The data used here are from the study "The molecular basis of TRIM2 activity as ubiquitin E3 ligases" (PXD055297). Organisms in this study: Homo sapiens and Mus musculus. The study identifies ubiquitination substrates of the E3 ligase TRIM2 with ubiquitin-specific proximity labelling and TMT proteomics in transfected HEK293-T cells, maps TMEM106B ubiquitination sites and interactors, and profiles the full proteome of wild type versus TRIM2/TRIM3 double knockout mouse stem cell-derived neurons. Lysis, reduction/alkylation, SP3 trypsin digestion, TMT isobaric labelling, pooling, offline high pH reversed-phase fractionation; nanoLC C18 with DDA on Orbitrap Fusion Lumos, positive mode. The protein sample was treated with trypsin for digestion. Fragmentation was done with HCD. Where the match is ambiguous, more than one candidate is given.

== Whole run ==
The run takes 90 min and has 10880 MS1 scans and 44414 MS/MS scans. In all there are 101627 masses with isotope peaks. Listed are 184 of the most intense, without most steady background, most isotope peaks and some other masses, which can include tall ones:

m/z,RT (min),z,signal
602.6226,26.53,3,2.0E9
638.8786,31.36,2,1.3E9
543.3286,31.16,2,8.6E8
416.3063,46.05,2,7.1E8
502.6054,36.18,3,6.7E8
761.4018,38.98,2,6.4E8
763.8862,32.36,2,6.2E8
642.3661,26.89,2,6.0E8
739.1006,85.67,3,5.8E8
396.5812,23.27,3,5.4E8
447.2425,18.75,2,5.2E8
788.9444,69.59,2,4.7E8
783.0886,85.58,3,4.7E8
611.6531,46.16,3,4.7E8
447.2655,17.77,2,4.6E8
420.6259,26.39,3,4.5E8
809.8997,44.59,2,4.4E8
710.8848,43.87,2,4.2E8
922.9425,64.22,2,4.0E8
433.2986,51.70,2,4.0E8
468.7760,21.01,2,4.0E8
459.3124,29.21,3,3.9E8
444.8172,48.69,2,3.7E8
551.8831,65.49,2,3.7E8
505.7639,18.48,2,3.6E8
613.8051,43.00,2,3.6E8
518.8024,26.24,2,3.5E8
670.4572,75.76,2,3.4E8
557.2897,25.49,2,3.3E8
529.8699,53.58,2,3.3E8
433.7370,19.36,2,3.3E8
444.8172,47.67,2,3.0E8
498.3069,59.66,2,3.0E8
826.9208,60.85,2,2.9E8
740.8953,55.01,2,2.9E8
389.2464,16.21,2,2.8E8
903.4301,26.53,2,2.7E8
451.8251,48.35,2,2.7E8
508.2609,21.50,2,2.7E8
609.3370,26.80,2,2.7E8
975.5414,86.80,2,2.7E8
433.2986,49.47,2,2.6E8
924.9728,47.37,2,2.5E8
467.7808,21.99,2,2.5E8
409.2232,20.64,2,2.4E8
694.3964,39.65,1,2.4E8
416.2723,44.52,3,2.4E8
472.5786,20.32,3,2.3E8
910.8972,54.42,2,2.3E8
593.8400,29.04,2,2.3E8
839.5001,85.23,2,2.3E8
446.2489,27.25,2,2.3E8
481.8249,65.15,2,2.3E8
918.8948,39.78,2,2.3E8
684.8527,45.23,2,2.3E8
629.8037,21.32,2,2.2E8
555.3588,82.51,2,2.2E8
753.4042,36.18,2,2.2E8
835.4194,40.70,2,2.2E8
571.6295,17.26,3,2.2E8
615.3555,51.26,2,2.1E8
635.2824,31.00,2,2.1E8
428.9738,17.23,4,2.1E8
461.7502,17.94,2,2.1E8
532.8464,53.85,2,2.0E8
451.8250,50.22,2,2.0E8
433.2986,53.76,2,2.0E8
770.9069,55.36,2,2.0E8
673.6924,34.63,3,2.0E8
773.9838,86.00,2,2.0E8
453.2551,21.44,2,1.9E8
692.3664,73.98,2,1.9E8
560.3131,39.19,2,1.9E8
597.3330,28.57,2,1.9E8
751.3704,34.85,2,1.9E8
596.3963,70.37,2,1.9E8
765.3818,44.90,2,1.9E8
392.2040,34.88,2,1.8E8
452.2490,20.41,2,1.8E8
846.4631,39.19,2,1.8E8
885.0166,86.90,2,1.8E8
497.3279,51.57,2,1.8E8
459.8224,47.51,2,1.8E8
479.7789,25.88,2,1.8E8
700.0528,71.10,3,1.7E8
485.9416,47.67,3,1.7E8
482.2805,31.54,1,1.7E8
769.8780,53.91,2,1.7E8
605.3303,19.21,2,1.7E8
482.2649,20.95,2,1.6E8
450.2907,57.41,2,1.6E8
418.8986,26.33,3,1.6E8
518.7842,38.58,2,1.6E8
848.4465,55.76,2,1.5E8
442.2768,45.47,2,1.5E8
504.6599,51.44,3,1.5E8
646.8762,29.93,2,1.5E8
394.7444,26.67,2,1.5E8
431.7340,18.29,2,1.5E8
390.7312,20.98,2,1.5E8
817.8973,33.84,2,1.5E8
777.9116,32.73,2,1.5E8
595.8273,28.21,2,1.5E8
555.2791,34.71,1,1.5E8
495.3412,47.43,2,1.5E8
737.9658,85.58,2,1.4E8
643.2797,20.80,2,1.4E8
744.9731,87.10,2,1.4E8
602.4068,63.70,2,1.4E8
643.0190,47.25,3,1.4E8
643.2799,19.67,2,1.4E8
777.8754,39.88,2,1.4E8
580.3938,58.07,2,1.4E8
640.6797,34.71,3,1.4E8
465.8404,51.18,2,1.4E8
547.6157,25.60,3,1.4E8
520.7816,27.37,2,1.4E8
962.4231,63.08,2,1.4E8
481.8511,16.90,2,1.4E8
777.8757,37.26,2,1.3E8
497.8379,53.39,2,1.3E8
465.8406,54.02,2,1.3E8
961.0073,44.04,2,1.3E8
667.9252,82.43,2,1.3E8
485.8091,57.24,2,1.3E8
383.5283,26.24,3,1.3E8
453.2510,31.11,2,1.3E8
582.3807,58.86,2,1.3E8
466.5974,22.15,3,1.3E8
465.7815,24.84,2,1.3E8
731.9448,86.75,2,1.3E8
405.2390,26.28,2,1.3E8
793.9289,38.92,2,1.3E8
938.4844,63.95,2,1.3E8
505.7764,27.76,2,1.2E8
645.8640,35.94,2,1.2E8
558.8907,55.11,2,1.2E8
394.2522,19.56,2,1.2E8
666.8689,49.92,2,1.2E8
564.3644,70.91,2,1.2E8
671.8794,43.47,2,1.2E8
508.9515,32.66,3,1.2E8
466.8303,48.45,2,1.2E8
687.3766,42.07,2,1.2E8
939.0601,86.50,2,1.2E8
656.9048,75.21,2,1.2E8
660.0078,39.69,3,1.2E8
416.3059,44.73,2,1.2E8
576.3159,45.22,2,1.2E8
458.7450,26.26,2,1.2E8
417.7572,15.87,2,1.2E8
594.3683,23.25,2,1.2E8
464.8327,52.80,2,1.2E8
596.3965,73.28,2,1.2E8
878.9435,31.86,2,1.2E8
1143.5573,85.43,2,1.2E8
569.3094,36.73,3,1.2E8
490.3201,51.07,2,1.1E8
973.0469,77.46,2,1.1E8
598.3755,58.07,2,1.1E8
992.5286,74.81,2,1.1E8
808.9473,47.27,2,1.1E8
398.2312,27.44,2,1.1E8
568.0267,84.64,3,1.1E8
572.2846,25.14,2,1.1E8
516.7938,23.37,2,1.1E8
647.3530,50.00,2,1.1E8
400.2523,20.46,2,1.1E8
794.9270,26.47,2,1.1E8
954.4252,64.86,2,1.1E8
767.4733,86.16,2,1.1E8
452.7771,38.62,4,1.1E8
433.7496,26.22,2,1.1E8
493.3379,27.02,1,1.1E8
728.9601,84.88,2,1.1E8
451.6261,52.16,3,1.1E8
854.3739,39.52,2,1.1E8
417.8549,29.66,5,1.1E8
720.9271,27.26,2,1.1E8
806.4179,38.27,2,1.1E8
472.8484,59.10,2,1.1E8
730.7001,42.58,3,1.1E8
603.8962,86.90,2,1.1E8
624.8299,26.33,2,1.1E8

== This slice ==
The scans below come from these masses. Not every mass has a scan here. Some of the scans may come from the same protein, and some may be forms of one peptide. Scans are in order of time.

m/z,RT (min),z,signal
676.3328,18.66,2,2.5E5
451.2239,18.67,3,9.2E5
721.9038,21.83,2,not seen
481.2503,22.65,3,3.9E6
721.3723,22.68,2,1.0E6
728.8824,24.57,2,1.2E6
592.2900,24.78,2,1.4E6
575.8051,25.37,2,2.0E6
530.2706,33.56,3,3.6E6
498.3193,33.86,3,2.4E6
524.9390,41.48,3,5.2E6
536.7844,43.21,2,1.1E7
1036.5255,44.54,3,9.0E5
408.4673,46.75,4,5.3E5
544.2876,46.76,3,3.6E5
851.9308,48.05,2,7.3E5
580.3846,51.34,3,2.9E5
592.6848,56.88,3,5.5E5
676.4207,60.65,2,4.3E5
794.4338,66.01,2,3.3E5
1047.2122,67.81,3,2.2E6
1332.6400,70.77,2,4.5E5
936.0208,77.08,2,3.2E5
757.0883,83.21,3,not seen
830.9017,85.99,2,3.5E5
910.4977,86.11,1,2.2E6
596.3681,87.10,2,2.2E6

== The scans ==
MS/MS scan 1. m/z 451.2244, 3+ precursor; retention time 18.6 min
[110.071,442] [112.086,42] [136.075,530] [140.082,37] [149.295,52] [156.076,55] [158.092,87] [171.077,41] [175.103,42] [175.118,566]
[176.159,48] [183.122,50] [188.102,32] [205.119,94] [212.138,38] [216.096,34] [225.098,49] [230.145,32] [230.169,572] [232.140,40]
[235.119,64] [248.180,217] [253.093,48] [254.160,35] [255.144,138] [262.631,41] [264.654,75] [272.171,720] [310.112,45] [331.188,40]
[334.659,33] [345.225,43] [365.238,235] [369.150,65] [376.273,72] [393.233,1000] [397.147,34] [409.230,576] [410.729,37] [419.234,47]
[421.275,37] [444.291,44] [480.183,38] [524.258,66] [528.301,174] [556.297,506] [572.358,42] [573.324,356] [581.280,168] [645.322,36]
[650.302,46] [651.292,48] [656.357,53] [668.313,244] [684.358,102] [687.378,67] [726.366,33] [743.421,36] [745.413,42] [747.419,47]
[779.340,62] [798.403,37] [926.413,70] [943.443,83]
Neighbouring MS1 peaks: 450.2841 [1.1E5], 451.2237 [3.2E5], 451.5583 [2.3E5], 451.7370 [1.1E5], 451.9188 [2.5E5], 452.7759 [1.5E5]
Labelled peaks:
y1 +R	175.12
y2 +P	272.17
y3 +H	409.23
y3²⁺	205.12
y4 +D	524.26
y4²⁺	262.63
y5 +G	581.28
y6 +S	668.31
y6²⁺	334.66
b1 +[TMT6plex]-Y	393.23
b2 +Y	556.30
b3 +Q	684.36
b6 +SGD	943.44
y1-NH3	158.09
y2-H2O	254.16
y2-NH3	255.14
y6-H2O	650.30
y6-NH3	651.29
y7-NH3	779.34
b6-NH3	926.41
a1	365.24
a2	528.30
a3	656.36
internal QS-CO	188.10
internal QS	216.10
internal DH-CO	225.10
internal HP	235.12
internal DH	253.09
internal GDH	310.11
internal SGDH	397.15
immonium H	110.07
immonium R-NH3	112.09
immonium Y	136.08
intact tag	230.17
Match: [TMT6plex]-YYQSGDHPR
Conf.: near certain

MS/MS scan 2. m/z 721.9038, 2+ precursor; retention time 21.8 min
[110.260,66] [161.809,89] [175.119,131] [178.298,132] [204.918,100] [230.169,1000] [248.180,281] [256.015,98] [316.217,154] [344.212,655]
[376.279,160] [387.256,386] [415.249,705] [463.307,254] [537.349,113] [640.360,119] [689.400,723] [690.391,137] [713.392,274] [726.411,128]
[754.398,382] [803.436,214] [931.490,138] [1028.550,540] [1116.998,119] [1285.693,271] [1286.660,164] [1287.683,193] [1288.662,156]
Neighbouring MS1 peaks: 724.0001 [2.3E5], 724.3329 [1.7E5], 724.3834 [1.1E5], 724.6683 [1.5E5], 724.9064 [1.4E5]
Labelled peaks:
y1 +K[TMT6plex]	376.28
y2 +S	463.31
y4 +PE	689.40
y5 +N	803.44
y6 +Q	931.49
y7 +P	1028.55
b1 +[TMT6plex]-N	344.21
b2 +A	415.25
b4 +PQ	640.36
b5 +N	754.40
a1	316.22
a2	387.26
a5	726.41
prec-NH3²⁺	713.39
intact tag	230.17
Match: [TMT6plex]-NAPQNPESK[TMT6plex]
Conf.: near certain

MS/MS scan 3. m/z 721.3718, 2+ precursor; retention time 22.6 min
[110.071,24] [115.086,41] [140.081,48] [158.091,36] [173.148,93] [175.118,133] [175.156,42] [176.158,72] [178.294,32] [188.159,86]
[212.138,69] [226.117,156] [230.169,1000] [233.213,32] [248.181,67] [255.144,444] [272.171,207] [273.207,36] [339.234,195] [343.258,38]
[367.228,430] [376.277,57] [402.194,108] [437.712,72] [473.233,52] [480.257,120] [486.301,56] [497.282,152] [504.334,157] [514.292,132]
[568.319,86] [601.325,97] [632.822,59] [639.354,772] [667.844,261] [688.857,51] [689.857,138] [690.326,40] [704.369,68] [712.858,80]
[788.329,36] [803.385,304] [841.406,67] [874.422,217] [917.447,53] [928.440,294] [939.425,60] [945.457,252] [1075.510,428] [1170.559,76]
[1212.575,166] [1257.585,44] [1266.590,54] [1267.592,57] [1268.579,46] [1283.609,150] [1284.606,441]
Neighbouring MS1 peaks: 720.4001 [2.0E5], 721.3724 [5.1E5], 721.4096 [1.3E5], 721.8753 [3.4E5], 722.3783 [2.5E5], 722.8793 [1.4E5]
Labelled peaks:
y1 +R	175.12
y2 +P	272.17
y4 +PQ	497.28
y5 +A	568.32
y6 +A	639.35
y8 +SD	841.41
y9 +S	928.44
y10 +F	1075.51
b1 +[TMT6plex]-H	367.23
b2 +F	514.29
b3 +S	601.33
b5 +SD	803.39
b5²⁺	402.19
b6 +A	874.42
b6²⁺	437.71
b7 +A	945.46
b7²⁺	473.23
b9 +PQ	1170.56
y1-NH3	158.09
y2-NH3	255.14
y4-NH3	480.26
a1	339.23
a2	486.30
prec-NH3²⁺	712.86
internal PQ	226.12
immonium H	110.07
intact tag	230.17
Match: [TMT6plex]-HFSSDAAPQPR
Conf.: near certain

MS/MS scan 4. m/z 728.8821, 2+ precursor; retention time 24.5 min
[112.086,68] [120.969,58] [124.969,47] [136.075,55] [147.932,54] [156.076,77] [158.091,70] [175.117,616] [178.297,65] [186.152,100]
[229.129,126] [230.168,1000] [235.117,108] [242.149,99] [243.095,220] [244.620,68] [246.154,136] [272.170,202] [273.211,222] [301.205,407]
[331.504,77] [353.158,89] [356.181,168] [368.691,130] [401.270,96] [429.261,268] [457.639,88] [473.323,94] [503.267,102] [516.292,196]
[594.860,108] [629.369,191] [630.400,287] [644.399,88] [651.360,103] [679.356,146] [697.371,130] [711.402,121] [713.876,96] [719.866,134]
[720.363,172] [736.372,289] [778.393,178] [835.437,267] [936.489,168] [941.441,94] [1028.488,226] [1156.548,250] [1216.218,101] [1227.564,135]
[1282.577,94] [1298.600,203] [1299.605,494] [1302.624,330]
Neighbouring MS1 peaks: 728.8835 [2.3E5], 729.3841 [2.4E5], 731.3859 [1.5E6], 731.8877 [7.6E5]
Labelled peaks:
y1 +R	175.12
y2 +A	246.15
y8	778.39
y10 +SY	1028.49
y11 +Q	1156.55
b1 +[TMT6plex]-A	301.21
b2 +Q	429.26
b3 +S	516.29
b4 +Y	679.36
b5 +G	736.37
b6 +V	835.44
b7 +T	936.49
y1-NH3	158.09
y2-NH3	229.13
a1	273.21
a2	401.27
a4	651.36
prec-H2O²⁺	719.87
prec-NH3²⁺	720.36
immonium R-NH3	112.09
immonium Y	136.08
intact tag	230.17
Match: [TMT6plex]-AQSYGVTSSTAR
Conf.: near certain

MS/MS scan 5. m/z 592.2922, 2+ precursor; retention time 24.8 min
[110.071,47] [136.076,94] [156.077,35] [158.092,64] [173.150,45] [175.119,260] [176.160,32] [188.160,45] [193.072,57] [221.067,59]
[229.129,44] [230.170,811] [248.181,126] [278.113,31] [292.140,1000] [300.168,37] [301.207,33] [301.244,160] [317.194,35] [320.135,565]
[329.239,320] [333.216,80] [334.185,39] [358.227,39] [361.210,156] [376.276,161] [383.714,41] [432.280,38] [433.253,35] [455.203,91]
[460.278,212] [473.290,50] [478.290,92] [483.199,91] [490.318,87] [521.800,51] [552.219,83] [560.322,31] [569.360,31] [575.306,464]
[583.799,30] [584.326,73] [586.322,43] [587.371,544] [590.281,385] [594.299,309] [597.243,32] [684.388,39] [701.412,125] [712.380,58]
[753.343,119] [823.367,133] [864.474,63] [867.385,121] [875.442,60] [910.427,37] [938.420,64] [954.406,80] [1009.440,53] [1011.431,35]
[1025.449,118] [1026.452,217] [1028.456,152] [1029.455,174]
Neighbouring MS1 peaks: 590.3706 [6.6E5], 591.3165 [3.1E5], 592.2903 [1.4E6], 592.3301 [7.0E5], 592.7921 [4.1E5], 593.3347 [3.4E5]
Labelled peaks:
y1 +R	175.12
y3 +AA	317.19
y5 +YN	594.30
y8 +GGD	823.37
b1 +[TMT6plex]-M	361.21
b4 +GGD	590.28
b5 +Y	753.34
b6 +N	867.39
b7 +A	938.42
y1-NH3	158.09
y2-NH3	229.13
y3-NH3	300.17
a1	333.22
a7	910.43
immonium Y	136.08
intact tag	230.17
Match: [TMT6plex]-MGGDYNAAR
Conf.: near certain

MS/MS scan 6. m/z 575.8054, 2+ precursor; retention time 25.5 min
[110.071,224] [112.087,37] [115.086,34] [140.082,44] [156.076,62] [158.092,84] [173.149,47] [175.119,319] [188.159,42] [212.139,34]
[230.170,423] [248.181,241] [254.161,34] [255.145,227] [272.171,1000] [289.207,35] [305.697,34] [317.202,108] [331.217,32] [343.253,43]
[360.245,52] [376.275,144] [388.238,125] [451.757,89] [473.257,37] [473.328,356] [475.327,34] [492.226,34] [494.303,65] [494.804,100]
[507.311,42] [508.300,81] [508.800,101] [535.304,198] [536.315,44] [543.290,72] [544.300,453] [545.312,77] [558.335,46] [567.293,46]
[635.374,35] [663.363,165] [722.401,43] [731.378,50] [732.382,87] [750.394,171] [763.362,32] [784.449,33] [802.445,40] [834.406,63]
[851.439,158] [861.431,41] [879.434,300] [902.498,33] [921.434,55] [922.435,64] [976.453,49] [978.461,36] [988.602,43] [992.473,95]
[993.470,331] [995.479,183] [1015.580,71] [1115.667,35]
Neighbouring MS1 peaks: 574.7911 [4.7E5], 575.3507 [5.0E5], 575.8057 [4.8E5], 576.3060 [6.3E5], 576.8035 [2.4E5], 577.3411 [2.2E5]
Labelled peaks:
y1 +R	175.12
y2 +P	272.17
y6	763.36
y7 +A	834.41
b1 +[TMT6plex]-S	317.20
b2 +A	388.24
b3 +F	535.30
b4 +Q	663.36
b5 +S	750.39
b6 +E	879.43
y1-NH3	158.09
y2-H2O	254.16
y2-NH3	255.15
b5-H2O	732.38
b6-H2O	861.43
a1	289.21
a2	360.25
a3	507.31
a5	722.40
a6	851.44
prec-NH3²⁺	567.29
immonium R-NH3	112.09
intact tag	230.17
Match: [TMT6plex]-SAFQSEPR
Conf.: near certain

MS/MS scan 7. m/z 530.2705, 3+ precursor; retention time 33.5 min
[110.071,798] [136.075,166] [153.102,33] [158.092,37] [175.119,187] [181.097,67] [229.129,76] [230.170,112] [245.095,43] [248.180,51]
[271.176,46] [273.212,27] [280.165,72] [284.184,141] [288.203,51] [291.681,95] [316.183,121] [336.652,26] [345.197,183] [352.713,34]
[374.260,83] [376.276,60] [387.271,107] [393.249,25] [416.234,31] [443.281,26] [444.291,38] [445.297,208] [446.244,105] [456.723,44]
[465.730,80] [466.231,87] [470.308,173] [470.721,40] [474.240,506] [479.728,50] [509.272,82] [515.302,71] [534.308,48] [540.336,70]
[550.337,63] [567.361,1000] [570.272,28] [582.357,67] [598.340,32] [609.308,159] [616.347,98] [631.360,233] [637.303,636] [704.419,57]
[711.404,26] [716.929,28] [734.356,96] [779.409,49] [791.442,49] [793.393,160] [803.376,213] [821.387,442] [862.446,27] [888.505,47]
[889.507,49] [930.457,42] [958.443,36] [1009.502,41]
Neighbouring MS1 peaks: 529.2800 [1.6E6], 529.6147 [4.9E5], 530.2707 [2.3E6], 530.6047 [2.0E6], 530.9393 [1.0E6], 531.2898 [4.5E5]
Labelled peaks:
y1 +R	175.12
y2 +L	288.20
y3 +V	387.27
y4 +M[Oxidation]	534.31
y5 +P	631.36
y5²⁺	316.18
b1 +[TMT6plex]-D	345.20
b2 +E	474.24
b3 +Y	637.30
b4 +P	734.36
b5 +S	821.39
b6 +H	958.44
b6²⁺	479.73
y1-NH3	158.09
y2-NH3	271.18
y4-CH4SO	470.31
y5-CH4SO	567.36
y5-CH4SO²⁺	284.18
y6-CH4SO	704.42
y8-CH4SO	888.51
b5-H2O	803.38
b6-H2O²⁺	470.72
a2	446.24
a3	609.31
a5	793.39
a6	930.46
internal PM[Oxidation]	245.10
immonium H	110.07
immonium Y	136.08
intact tag	230.17
y8-CH4SO M+1	889.51
Match: [TMT6plex]-DEYPSHPM[Oxidation]VLR
Conf.: near certain

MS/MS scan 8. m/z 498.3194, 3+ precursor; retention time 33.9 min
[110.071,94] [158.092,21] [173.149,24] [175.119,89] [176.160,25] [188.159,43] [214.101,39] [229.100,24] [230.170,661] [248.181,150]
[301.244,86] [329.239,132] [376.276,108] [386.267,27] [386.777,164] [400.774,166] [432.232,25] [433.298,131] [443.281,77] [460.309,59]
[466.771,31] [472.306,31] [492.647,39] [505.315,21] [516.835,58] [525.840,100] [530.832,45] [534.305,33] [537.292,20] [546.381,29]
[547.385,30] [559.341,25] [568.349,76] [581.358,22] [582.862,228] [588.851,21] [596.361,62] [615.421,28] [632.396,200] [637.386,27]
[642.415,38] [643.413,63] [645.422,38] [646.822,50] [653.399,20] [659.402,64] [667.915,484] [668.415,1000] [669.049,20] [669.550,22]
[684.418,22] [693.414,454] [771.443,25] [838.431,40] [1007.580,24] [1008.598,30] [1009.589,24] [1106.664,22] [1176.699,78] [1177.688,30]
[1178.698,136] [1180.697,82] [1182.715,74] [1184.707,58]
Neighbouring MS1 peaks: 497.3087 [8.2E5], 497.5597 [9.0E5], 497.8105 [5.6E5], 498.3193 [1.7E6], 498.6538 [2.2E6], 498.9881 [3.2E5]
Labelled peaks:
y1 +K[TMT6plex]	376.28
y2 +G	433.30
y3 +Y	596.36
y4 +P	693.41
y5²⁺ +K[TMT6plex]	525.84
y6²⁺ +N	582.86
b1 +[TMT6plex]-V	329.24
b2 +N	443.28
b3²⁺ +K[TMT6plex]	400.77
b5²⁺ +PY	530.83
b6²⁺ +G	559.34
a1	301.24
prec-NH3³⁺	492.65
intact tag	230.17
Match: [TMT6plex]-VNK[TMT6plex]PYGK[TMT6plex]
Conf.: near certain

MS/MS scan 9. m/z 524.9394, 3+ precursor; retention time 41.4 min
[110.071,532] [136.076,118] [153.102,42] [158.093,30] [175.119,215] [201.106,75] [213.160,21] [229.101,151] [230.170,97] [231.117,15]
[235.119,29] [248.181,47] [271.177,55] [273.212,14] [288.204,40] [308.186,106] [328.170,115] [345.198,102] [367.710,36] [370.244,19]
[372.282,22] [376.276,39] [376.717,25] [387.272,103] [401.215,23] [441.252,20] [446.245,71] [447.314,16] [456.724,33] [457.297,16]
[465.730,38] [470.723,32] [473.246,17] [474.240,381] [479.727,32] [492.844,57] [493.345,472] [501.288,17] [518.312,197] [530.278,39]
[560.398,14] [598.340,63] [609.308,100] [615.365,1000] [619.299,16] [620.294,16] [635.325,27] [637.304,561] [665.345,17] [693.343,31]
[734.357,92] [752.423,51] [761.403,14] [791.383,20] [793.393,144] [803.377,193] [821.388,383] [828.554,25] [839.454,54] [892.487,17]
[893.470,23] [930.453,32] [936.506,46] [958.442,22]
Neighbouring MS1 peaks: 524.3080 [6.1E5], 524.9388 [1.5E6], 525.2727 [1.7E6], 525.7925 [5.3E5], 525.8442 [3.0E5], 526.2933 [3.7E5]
Compared with scan 7, the neutral mass is about 15.99 Da lighter. Shared peaks include scan 7's b3, b4, b5, b6, b6²⁺, y1, y2 and y3. Moved by the same mass, divided by the ion's charge: scan 7's y4 to 518.31, y5 to 615.37, y5²⁺ to 308.19.
Labelled peaks:
y1 +R	175.12
y2 +L	288.20
y3 +V	387.27
y4 +M	518.31
y5 +P	615.37
y5²⁺	308.19
y6 +H	752.42
y6²⁺	376.72
y7 +S	839.45
y8 +P	936.51
b1 +[TMT6plex]-D	345.20
b2 +E	474.24
b3 +Y	637.30
b4 +P	734.36
b5 +S	821.39
b6 +H	958.44
b6²⁺	479.73
y1-NH3	158.09
y2-NH3	271.18
y3-NH3	370.24
y4-NH3	501.29
y5-NH3	598.34
b3-H2O	619.30
b5-H2O	803.38
b6-H2O²⁺	470.72
a2	446.25
a3	609.31
a5	793.39
a6	930.45
internal PM-CO	201.11
internal VL	213.16
internal PM	229.10
internal MV	231.12
internal HP	235.12
internal PMV	328.17
internal PMVL	441.25
immonium H	110.07
immonium Y	136.08
intact tag	230.17
Match: [TMT6plex]-DEYPSHPMVLR
Conf.: near certain

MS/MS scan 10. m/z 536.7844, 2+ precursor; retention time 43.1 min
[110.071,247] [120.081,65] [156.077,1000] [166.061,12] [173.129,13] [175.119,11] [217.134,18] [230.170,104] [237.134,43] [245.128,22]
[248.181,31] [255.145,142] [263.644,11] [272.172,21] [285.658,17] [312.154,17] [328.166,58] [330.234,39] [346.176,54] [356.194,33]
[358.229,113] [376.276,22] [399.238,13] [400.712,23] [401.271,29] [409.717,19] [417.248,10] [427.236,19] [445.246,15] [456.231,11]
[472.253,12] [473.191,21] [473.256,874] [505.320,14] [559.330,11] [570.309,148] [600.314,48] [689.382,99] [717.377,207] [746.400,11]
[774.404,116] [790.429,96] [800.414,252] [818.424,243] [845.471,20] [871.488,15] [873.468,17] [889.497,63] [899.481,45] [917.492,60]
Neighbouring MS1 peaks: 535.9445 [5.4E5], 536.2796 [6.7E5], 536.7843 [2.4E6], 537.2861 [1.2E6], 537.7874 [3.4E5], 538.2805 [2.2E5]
Labelled peaks:
y1 +H	156.08
y2 +V	255.15
y3 +T	356.19
y5 +PF	600.31
b1 +[TMT6plex]-Q	358.23
b2 +D	473.26
b3 +P	570.31
b4 +F	717.38
b5 +T	818.42
b6 +V	917.49
y2-H2O	237.13
b2-NH3	456.23
b5-H2O	800.41
b6-H2O	899.48
a1	330.23
a4	689.38
a5	790.43
a6	889.50
internal PF-CO	217.13
internal PF	245.13
internal PFT-H2O	328.17
internal PFT	346.18
internal PFTV	445.25
immonium H	110.07
immonium F	120.08
intact tag	230.17
Match: [TMT6plex]-QDPFTVH
Conf.: near certain

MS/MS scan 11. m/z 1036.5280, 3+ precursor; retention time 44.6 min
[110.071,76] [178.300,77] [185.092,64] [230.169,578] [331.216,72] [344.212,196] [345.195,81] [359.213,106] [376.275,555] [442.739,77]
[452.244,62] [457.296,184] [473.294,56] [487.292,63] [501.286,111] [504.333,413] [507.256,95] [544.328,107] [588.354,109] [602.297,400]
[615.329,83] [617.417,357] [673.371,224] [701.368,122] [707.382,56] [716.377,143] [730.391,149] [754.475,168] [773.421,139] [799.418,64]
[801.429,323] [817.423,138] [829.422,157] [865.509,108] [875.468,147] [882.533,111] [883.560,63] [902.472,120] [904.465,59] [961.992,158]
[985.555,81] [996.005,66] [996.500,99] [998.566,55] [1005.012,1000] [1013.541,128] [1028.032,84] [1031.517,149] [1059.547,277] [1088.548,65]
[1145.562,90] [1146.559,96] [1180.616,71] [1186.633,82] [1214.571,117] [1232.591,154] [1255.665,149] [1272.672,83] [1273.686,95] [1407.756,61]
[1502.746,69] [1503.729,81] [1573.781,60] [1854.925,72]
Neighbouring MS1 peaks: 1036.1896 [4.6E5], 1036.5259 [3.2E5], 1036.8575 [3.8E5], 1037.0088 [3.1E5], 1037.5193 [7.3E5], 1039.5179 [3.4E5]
Labelled peaks:
y1 +K[TMT6plex]	376.28
y2 +Q	504.33
y3 +L	617.42
y4 +H	754.48
y5 +Q	882.53
y9	1272.67
b1 +[TMT6plex]-N	344.21
b2 +I	457.30
b3 +S	544.33
b4 +E	673.37
b5 +G	730.39
b6 +A	801.43
b7 +T	902.47
b8 +E	1031.52
b9 +G	1088.55
b10 +G	1145.56
b11 +S	1232.59
y5-NH3	865.51
immonium H	110.07
intact tag	230.17
b10 M+1	1146.56
y9 M+1	1273.69
Match: [TMT6plex]-NISEGATEGGSVTTATESSTDQHLQK[TMT6plex] as its M+1 isotope
Conf.: near certain

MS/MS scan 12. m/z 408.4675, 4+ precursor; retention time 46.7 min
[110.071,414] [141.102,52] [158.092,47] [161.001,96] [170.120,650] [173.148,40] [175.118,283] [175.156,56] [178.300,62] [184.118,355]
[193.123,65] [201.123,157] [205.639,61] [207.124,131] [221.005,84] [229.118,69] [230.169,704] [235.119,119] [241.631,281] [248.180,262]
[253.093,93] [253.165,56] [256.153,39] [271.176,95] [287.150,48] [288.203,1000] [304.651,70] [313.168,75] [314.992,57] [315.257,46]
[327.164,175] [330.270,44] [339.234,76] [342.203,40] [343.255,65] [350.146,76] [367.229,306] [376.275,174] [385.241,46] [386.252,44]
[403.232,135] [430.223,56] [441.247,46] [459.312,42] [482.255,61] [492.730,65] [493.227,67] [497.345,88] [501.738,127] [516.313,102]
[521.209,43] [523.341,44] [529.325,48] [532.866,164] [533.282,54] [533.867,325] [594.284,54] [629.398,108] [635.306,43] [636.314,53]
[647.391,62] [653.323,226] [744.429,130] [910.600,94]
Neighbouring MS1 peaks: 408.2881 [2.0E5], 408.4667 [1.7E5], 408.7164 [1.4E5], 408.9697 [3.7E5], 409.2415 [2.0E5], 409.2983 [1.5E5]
Labelled peaks:
y1 +R	175.12
y2 +I	288.20
y3 +D	403.23
y4 +L	516.31
y5 +L	629.40
y6 +D	744.43
y7²⁺ +H	441.25
b1 +[TMT6plex]-H	367.23
b1²⁺	184.12
b2 +N[Deamidated]	482.26
b2²⁺	241.63
b4 +GN	653.32
b4²⁺	327.16
b7²⁺ +PHD	501.74
y1-NH3	158.09
y2-NH3	271.18
b4-H2O	635.31
b7-H2O²⁺	492.73
b7-NH3²⁺	493.23
a1	339.23
internal DL-CO	201.12
internal PH-CO	207.12
internal DL	229.12
internal PH	235.12
internal HD	253.09
internal DLL	342.20
internal PHD	350.15
immonium H	110.07
intact tag	230.17
Match: [TMT6plex]-HN[Deamidated]GNPHDLLDIR
Conf.: near certain

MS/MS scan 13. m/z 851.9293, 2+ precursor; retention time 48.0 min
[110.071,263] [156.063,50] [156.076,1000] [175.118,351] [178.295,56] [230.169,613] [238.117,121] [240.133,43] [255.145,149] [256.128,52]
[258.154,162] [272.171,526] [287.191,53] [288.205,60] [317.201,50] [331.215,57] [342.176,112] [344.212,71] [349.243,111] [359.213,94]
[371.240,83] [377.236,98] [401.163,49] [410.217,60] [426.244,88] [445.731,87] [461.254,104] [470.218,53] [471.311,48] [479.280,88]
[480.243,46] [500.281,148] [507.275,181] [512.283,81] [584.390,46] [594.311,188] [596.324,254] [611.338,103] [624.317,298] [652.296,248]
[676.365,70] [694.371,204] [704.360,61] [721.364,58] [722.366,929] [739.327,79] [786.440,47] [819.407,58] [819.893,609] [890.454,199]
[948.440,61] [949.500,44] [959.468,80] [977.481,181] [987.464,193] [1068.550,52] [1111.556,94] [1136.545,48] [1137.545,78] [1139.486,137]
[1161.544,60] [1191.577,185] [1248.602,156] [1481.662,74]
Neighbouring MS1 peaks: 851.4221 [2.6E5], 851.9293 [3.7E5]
Labelled peaks:
y1 +H	156.08
y2 +V	255.15
y3 +S	342.18
y5 +GL	512.28
b1 +[TMT6plex]-G	287.19
b2 +G	344.21
b3 +Y	507.28
b4 +S	594.31
b5 +Q	722.37
b7 +PA	890.45
b8 +S	977.48
b10 +VD	1191.58
b11 +G	1248.60
b5-H2O	704.36
b8-H2O	959.47
a3	479.28
a5	694.37
internal PAS-H2O	238.12
internal PAS	256.13
immonium H	110.07
intact tag	230.17
Match: [TMT6plex]-GGYSQPASVDGLSVH
Conf.: near certain

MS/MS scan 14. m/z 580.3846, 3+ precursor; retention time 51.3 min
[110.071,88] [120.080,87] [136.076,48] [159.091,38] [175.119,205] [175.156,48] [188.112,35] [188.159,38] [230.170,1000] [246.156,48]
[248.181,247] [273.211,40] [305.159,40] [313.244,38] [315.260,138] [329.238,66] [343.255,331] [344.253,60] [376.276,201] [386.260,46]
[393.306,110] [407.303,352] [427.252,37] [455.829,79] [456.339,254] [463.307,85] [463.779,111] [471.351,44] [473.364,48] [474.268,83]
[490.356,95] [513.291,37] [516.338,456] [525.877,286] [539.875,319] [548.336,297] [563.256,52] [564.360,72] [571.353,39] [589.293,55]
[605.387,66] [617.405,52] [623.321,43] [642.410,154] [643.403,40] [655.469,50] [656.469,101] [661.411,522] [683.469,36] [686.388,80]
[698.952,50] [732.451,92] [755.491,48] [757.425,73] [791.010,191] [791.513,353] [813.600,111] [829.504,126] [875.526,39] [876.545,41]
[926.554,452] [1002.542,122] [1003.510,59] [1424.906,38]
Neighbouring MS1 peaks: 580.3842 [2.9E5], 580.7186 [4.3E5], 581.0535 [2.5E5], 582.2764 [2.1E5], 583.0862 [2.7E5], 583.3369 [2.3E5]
Labelled peaks:
y1 +K[TMT6plex]	376.28
y2 +S	463.31
y3 +T	564.36
y4 +P	661.41
y5 +A	732.45
y6 +P	829.50
y7 +P	926.55
y7²⁺	463.78
y8²⁺ +K[TMT6plex]	642.41
y9²⁺ +I	698.95
b1 +[TMT6plex]-L	343.26
b2 +I	456.34
b3 +K[TMT6plex]	813.60
b3²⁺	407.30
b4²⁺ +P	455.83
b6²⁺ +PA	539.88
y4-H2O	643.40
a1	315.26
internal IK[TMT6plex]	471.35
intact tag	230.17
Match: [TMT6plex]-LIK[TMT6plex]PPAPTSK[TMT6plex]
Conf.: near certain

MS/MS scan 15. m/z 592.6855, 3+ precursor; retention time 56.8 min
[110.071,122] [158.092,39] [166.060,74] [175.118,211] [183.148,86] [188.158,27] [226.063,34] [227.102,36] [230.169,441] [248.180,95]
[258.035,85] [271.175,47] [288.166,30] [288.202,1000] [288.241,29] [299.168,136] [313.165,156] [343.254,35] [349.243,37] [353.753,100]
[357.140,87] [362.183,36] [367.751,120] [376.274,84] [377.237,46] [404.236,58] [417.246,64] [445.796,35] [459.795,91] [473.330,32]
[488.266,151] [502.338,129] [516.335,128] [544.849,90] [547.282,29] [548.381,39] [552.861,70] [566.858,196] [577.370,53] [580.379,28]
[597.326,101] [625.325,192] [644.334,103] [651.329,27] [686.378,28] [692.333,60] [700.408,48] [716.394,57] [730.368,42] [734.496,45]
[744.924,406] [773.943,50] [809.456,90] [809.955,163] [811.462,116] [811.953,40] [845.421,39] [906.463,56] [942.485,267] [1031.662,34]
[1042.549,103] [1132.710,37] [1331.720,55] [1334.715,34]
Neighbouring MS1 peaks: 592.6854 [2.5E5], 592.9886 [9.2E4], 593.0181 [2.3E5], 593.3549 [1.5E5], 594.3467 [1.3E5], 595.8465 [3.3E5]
Labelled peaks:
y1 +R	175.12
y2 +L	288.20
y5 +SGD	547.28
y6 +P	644.33
y10	1042.55
y11²⁺ +K[TMT6plex]	700.41
b1 +[TMT6plex]-F	377.24
b2 +K[TMT6plex]	734.50
b2²⁺	367.75
b4²⁺ +PS	459.80
b5 +L	1031.66
b5²⁺	516.34
b6 +T	1132.71
b6²⁺	566.86
b10²⁺	744.92
y1-NH3	158.09
y2-NH3	271.18
a1	349.24
internal PSGD	357.14
intact tag	230.17
Match: [TMT6plex]-FK[TMT6plex]PSLTPSGDLR
Conf.: near certain

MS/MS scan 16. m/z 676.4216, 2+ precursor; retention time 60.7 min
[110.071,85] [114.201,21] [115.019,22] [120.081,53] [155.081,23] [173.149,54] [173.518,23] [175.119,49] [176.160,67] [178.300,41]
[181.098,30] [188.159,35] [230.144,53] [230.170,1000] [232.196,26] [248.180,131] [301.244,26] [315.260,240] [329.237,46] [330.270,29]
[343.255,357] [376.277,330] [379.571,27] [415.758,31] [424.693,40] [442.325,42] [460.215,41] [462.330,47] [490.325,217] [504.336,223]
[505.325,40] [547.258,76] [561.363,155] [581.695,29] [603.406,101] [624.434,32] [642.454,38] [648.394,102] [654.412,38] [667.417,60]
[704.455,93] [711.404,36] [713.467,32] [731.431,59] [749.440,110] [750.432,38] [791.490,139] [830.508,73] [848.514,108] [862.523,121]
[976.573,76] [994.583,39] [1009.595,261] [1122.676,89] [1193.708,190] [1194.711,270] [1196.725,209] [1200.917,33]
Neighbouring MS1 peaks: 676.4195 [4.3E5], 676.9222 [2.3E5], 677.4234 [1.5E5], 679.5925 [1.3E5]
Labelled peaks:
y1 +K[TMT6plex]	376.28
y2 +Q	504.34
y3 +V	603.41
y4 +T	704.46
y5 +S	791.49
y6 +A	862.52
y7 +F	1009.60
b1 +[TMT6plex]-L	343.26
b2 +F	490.33
b3 +A	561.36
b4 +S	648.39
b5 +T	749.44
b6 +V	848.51
b7 +Q	976.57
b5-H2O	731.43
b6-H2O	830.51
a1	315.26
a2	462.33
prec-H2O²⁺	667.42
immonium F	120.08
intact tag	230.17
Match: [TMT6plex]-LFASTVQK[TMT6plex]
Conf.: near certain

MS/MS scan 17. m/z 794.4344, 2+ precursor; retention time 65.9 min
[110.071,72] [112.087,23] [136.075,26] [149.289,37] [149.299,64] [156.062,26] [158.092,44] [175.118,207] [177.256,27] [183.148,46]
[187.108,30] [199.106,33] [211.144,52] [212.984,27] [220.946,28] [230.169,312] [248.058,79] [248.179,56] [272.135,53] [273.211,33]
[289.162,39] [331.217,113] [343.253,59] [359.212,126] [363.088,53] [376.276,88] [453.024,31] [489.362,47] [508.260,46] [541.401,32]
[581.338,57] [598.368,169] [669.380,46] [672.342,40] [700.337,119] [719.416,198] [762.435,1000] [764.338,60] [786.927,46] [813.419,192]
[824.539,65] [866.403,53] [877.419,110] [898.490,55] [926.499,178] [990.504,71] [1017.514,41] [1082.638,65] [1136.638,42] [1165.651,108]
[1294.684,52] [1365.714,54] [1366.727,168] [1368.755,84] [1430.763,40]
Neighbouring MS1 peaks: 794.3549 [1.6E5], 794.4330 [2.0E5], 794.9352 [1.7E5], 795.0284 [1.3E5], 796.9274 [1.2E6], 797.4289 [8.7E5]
Labelled peaks:
y1 +R	175.12
y2 +N	289.16
y5 +PLV	598.37
y7 +LI	824.54
y9 +EE	1082.64
b1 +[TMT6plex]-E	359.21
b4 +M[Oxidation]EE	764.34
b5 +L	877.42
b6 +I	990.50
y1-NH3	158.09
y2-NH3	272.14
y5-NH3	581.34
b4-CH4SO	700.34
b5-CH4SO	813.42
b6-CH4SO	926.50
b8-CH4SO	1136.64
a1	331.22
prec-CH4SO²⁺	762.44
immonium R-NH3	112.09
intact tag	230.17
Match: [TMT6plex]-EM[Oxidation]EELIPLVNR
Conf.: near certain

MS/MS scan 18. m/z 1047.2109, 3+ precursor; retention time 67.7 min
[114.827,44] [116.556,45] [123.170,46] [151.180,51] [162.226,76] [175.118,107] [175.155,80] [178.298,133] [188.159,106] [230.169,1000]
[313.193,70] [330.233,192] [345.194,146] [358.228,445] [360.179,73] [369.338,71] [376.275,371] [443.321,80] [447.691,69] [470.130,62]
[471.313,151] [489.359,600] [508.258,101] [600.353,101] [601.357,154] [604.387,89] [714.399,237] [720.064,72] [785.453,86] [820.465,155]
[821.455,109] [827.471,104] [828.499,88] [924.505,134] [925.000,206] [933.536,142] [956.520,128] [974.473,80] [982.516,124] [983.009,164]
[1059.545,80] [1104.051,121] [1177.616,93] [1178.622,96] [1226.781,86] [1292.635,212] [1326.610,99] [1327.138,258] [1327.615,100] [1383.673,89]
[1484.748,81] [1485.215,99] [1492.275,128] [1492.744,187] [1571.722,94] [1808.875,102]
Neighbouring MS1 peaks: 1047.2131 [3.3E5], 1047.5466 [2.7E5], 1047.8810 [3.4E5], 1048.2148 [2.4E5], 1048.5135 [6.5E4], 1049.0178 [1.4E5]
Labelled peaks:
y1 +K[TMT6plex]	376.28
y2 +I	489.36
y3 +D	604.39
y5 +SE	820.47
y6 +I	933.54
y8 +ED	1177.62
y9 +D	1292.64
b1 +[TMT6plex]-Q	358.23
b2 +L	471.31
b3 +E	600.35
b4 +N	714.40
b5 +L	827.47
b6 +E	956.52
b9²⁺ +QQK[TMT6plex]	785.45
b11²⁺ +YD	924.51
b14²⁺ +DED	1104.05
a1	330.23
a2	443.32
intact tag	230.17
b11²⁺ M+1	925.00
y8 M+1	1178.62
Match: [TMT6plex]-QLENLEQQK[TMT6plex]YDDEDISEDIK[TMT6plex]
Conf.: near certain

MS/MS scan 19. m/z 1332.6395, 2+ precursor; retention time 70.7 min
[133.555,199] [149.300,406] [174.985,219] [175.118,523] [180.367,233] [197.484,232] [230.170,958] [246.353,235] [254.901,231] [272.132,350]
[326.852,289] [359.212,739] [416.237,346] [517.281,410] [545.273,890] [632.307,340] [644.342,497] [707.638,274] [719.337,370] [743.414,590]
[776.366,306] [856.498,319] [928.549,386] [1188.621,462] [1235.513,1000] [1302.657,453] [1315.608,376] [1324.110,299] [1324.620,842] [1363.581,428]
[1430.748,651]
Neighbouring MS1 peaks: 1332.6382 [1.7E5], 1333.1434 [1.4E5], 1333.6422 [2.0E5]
Labelled peaks:
y1 +R	175.12
y5	644.34
y6 +V	743.41
y7 +L	856.50
y10 +C[Carbamidomethyl]TA	1188.62
b1 +[TMT6plex]-E	359.21
b2 +G	416.24
b3 +E	545.27
b4 +S	632.31
b5 +S	719.34
b6 +G	776.37
b10	1235.51
b11 +Q	1363.58
y2-NH3	272.13
a3	517.28
prec-NH3²⁺	1324.11
intact tag	230.17
prec-NH3²⁺ M+1	1324.62
Match: [TMT6plex]-EGESSGSQEDQLC[Carbamidomethyl]TALVNQLNR
Conf.: near certain

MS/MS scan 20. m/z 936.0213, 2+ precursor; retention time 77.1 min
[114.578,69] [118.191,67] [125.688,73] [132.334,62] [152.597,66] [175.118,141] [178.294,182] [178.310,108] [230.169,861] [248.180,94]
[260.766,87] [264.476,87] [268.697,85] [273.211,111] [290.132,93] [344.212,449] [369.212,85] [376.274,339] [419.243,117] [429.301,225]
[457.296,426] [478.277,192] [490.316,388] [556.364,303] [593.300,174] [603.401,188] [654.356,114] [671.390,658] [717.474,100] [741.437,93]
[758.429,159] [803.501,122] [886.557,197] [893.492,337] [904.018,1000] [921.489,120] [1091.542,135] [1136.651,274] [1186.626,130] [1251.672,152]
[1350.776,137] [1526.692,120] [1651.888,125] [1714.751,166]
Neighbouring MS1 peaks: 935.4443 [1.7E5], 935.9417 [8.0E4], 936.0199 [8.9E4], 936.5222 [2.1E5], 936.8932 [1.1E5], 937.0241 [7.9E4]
Labelled peaks:
y1 +K[TMT6plex]	376.27
y2 +N	490.32
y3 +I	603.40
b1 +[TMT6plex]-N	344.21
b2 +L	457.30
b3 +V	556.36
b4 +D	671.39
b5 +S	758.43
b6 +Y	921.49
y6-CH4SO	886.56
y8-CH4SO	1136.65
y9-CH4SO	1251.67
a2	429.30
a6	893.49
prec-CH4SO²⁺	904.02
intact tag	230.17
Match: [TMT6plex]-NLVDSYM[Oxidation]SIINK[TMT6plex]
Conf.: near certain

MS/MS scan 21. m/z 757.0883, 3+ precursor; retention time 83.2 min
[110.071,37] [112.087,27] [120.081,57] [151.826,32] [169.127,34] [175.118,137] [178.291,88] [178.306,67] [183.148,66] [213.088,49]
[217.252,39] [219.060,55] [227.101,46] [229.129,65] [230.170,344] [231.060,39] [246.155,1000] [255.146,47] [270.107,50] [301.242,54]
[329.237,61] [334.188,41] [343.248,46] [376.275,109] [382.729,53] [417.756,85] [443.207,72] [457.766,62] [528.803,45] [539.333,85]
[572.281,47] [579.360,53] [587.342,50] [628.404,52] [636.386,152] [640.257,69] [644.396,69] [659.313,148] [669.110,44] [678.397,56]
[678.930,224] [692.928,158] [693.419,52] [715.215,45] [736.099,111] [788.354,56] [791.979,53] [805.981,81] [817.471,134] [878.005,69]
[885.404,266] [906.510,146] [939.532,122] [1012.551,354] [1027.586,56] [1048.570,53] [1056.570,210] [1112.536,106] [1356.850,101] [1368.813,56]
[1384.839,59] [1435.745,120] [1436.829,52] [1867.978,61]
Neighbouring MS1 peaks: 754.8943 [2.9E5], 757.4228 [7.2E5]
Labelled peaks:
y1 +R	175.12
y2 +A	246.16
y6	572.28
y7 +S	659.31
y8 +E	788.35
y9 +P	885.40
y9²⁺	443.21
y12 +GGI	1112.54
y15 +PLL	1435.75
b4	678.40
b5²⁺ +R	417.76
b8²⁺ +PLL	579.36
b10²⁺ +GG	636.39
b11 +I	1384.84
b11²⁺	692.93
b13²⁺ +PE	805.98
b15²⁺ +SG	878.01
b16²⁺ +G	906.51
b18²⁺ +PD	1012.55
y2-NH3	229.13
b5-NH3	817.47
b6-NH3²⁺	457.77
a11	1356.85
internal PD	213.09
internal PE	227.10
internal GPD	270.11
immonium R-NH3	112.09
immonium F	120.08
intact tag	230.17
Match: [TMT6plex]-FTSLRPLLGGIPESGGPDAR
Conf.: near certain

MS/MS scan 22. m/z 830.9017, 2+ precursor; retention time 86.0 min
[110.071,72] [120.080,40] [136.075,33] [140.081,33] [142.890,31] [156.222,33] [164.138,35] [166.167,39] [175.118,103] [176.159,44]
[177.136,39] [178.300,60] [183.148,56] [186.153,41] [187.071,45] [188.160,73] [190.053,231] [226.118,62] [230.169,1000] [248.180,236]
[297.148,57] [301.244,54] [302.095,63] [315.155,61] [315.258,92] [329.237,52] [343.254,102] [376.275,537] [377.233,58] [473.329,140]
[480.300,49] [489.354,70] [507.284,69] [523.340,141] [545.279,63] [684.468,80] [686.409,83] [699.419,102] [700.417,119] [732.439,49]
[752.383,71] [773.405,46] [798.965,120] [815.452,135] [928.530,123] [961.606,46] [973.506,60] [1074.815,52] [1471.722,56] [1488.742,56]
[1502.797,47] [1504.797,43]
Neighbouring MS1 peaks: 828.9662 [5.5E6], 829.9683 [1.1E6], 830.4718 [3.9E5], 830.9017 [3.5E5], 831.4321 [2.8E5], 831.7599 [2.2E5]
Labelled peaks:
y1 +K[TMT6plex]	376.28
y2 +F	523.34
y3 +Y	686.41
y4 +E	815.45
y5 +I	928.53
b1 +[Acetyl]-M[Oxidation]	190.05
internal EDG	302.10
immonium F	120.08
immonium Y	136.08
intact tag	230.17
Match: [Acetyl]-M[Oxidation]EDGELIEYFK[TMT6plex]
Conf.: very likely

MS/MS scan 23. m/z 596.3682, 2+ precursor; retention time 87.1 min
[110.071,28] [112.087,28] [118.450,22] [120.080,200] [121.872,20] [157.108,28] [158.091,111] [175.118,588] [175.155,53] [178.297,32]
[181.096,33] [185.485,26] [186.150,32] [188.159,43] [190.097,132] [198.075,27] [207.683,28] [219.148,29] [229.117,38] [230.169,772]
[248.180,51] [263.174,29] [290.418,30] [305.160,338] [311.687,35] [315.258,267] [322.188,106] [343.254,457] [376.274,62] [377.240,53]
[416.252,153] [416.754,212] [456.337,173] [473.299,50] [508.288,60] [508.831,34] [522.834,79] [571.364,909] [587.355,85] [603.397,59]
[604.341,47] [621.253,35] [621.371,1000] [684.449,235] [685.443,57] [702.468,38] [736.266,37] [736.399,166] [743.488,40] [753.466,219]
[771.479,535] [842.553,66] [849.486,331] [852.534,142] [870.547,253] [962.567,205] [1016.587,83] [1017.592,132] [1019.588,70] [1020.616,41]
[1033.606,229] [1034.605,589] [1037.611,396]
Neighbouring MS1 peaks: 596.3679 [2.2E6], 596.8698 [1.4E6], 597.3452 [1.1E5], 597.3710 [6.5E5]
Labelled peaks:
y1 +R	175.12
y2 +F	322.19
y4 +SV	508.29
y5 +L	621.37
y6 +D	736.40
y7 +L	849.49
b1 +[TMT6plex]-L	343.25
b2 +L	456.34
b3 +D	571.36
b4 +L	684.45
b5 +S	771.48
b6 +V	870.55
y1-H2O	157.11
y1-NH3	158.09
y2-NH3	305.16
y5-NH3	604.34
b5-H2O	753.47
b6-H2O	852.53
a1	315.26
a5	743.49
a6	842.55
internal LD	229.12
immonium R-NH3	112.09
immonium F	120.08
intact tag	230.17
Match: [TMT6plex]-LLDLSVFR
Conf.: likely
Next best: [TMT6plex]-ILDLSVFR (long shot)
Mass alone cannot separate the I and L versions.

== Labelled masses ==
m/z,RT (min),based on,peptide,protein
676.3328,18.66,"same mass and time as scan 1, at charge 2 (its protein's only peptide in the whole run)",[TMT6plex]-YYQSGDHPR,Lats1 (rests on one peptide)
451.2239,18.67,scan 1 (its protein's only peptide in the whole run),[TMT6plex]-YYQSGDHPR,Lats1 (rests on one peptide)
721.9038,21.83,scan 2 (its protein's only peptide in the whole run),[TMT6plex]-NAPQNPESK[TMT6plex],Gon4l (rests on one peptide)
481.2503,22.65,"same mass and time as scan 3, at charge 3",[TMT6plex]-HFSSDAAPQPR,Ubr4
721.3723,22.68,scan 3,[TMT6plex]-HFSSDAAPQPR,Ubr4
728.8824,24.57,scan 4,[TMT6plex]-AQSYGVTSSTAR,Nup153
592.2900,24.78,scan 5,[TMT6plex]-MGGDYNAAR,Entpd4
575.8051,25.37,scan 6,[TMT6plex]-SAFQSEPR,Ubr4
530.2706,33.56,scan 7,[TMT6plex]-DEYPSHPM[Oxidation]VLR,Cemip2
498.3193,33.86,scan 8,[TMT6plex]-VNK[TMT6plex]PYGK[TMT6plex],Nsd2
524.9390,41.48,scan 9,[TMT6plex]-DEYPSHPMVLR,Cemip2
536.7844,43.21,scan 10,[TMT6plex]-QDPFTVH,Atp6v1h
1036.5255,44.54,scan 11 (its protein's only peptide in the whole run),[TMT6plex]-NISEGATEGGSVTTATESSTDQHLQK[TMT6plex] as its M+1 isotope,Gon4l (rests on one peptide)
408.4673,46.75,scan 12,[TMT6plex]-HN[Deamidated]GNPHDLLDIR,Entpd4
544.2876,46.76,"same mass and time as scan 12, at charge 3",[TMT6plex]-HN[Deamidated]GNPHDLLDIR,Entpd4
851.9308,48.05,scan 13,[TMT6plex]-GGYSQPASVDGLSVH,Cemip2
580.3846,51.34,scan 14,[TMT6plex]-LIK[TMT6plex]PPAPTSK[TMT6plex],Ubr4
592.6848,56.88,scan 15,[TMT6plex]-FK[TMT6plex]PSLTPSGDLR,Nup153
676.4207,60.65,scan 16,[TMT6plex]-LFASTVQK[TMT6plex],Entpd4
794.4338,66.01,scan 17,[TMT6plex]-EM[Oxidation]EELIPLVNR,Dnm3
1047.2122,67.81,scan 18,[TMT6plex]-QLENLEQQK[TMT6plex]YDDEDISEDIK[TMT6plex],Atp6v1h
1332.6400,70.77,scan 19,[TMT6plex]-EGESSGSQEDQLC[Carbamidomethyl]TALVNQLNR,Ubr4
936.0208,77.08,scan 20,[TMT6plex]-NLVDSYM[Oxidation]SIINK[TMT6plex],Dnm3
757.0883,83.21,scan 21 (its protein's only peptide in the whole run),[TMT6plex]-FTSLRPLLGGIPESGGPDAR,Nrm (rests on one peptide)
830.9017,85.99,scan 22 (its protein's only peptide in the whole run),[Acetyl]-M[Oxidation]EDGELIEYFK[TMT6plex],Eif2b1 (rests on one peptide)
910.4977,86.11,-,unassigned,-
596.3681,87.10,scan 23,[TMT6plex]-LLDLSVFR (I or L uncertain),Slc16a3 (or a close relative)

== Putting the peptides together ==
- Scans 2 and 11: 2 peptides of GON-4-like protein (Gon4l, Q9DB00). These scans cover residues 942-967 and 1246-1254 of its 2260 residues.
- Scans 3, 6, 14 and 19: 4 peptides of E3 ubiquitin-protein ligase UBR4 (Ubr4, A2AN08). These scans cover residues 921-931, 1742-1749, 3377-3398 and 4020-4029 of its 5180 residues.
- Scans 4 and 15: 2 peptides of Nuclear pore complex protein Nup153 (Nup153, E9Q3G8). These scans cover residues 299-310 and 384-395 of its 1462 residues.
- Scans 5, 12 and 16: 3 peptides of Ectonucleoside triphosphate diphosphohydrolase 4 (Entpd4, Q9DBT4). These scans cover residues 110-121, 341-348 and 444-452 of its 613 residues.
- Scans 7, 9 and 13: 2 peptides of Cell surface hyaluronidase (Cemip2, Q5FWI3). These scans cover residues 561-575 and 1013-1023 of its 1383 residues.
- Scans 10 and 18: 2 peptides of V-type proton ATPase subunit H (Atp6v1h, Q8BVE3). These scans cover residues 133-139 and 317-336 of its 483 residues.
- Scans 17 and 20: 2 peptides of Dynamin-3 (Dnm3, Q8BZ98). These scans cover residues 5-15 and 658-669 of its 863 residues.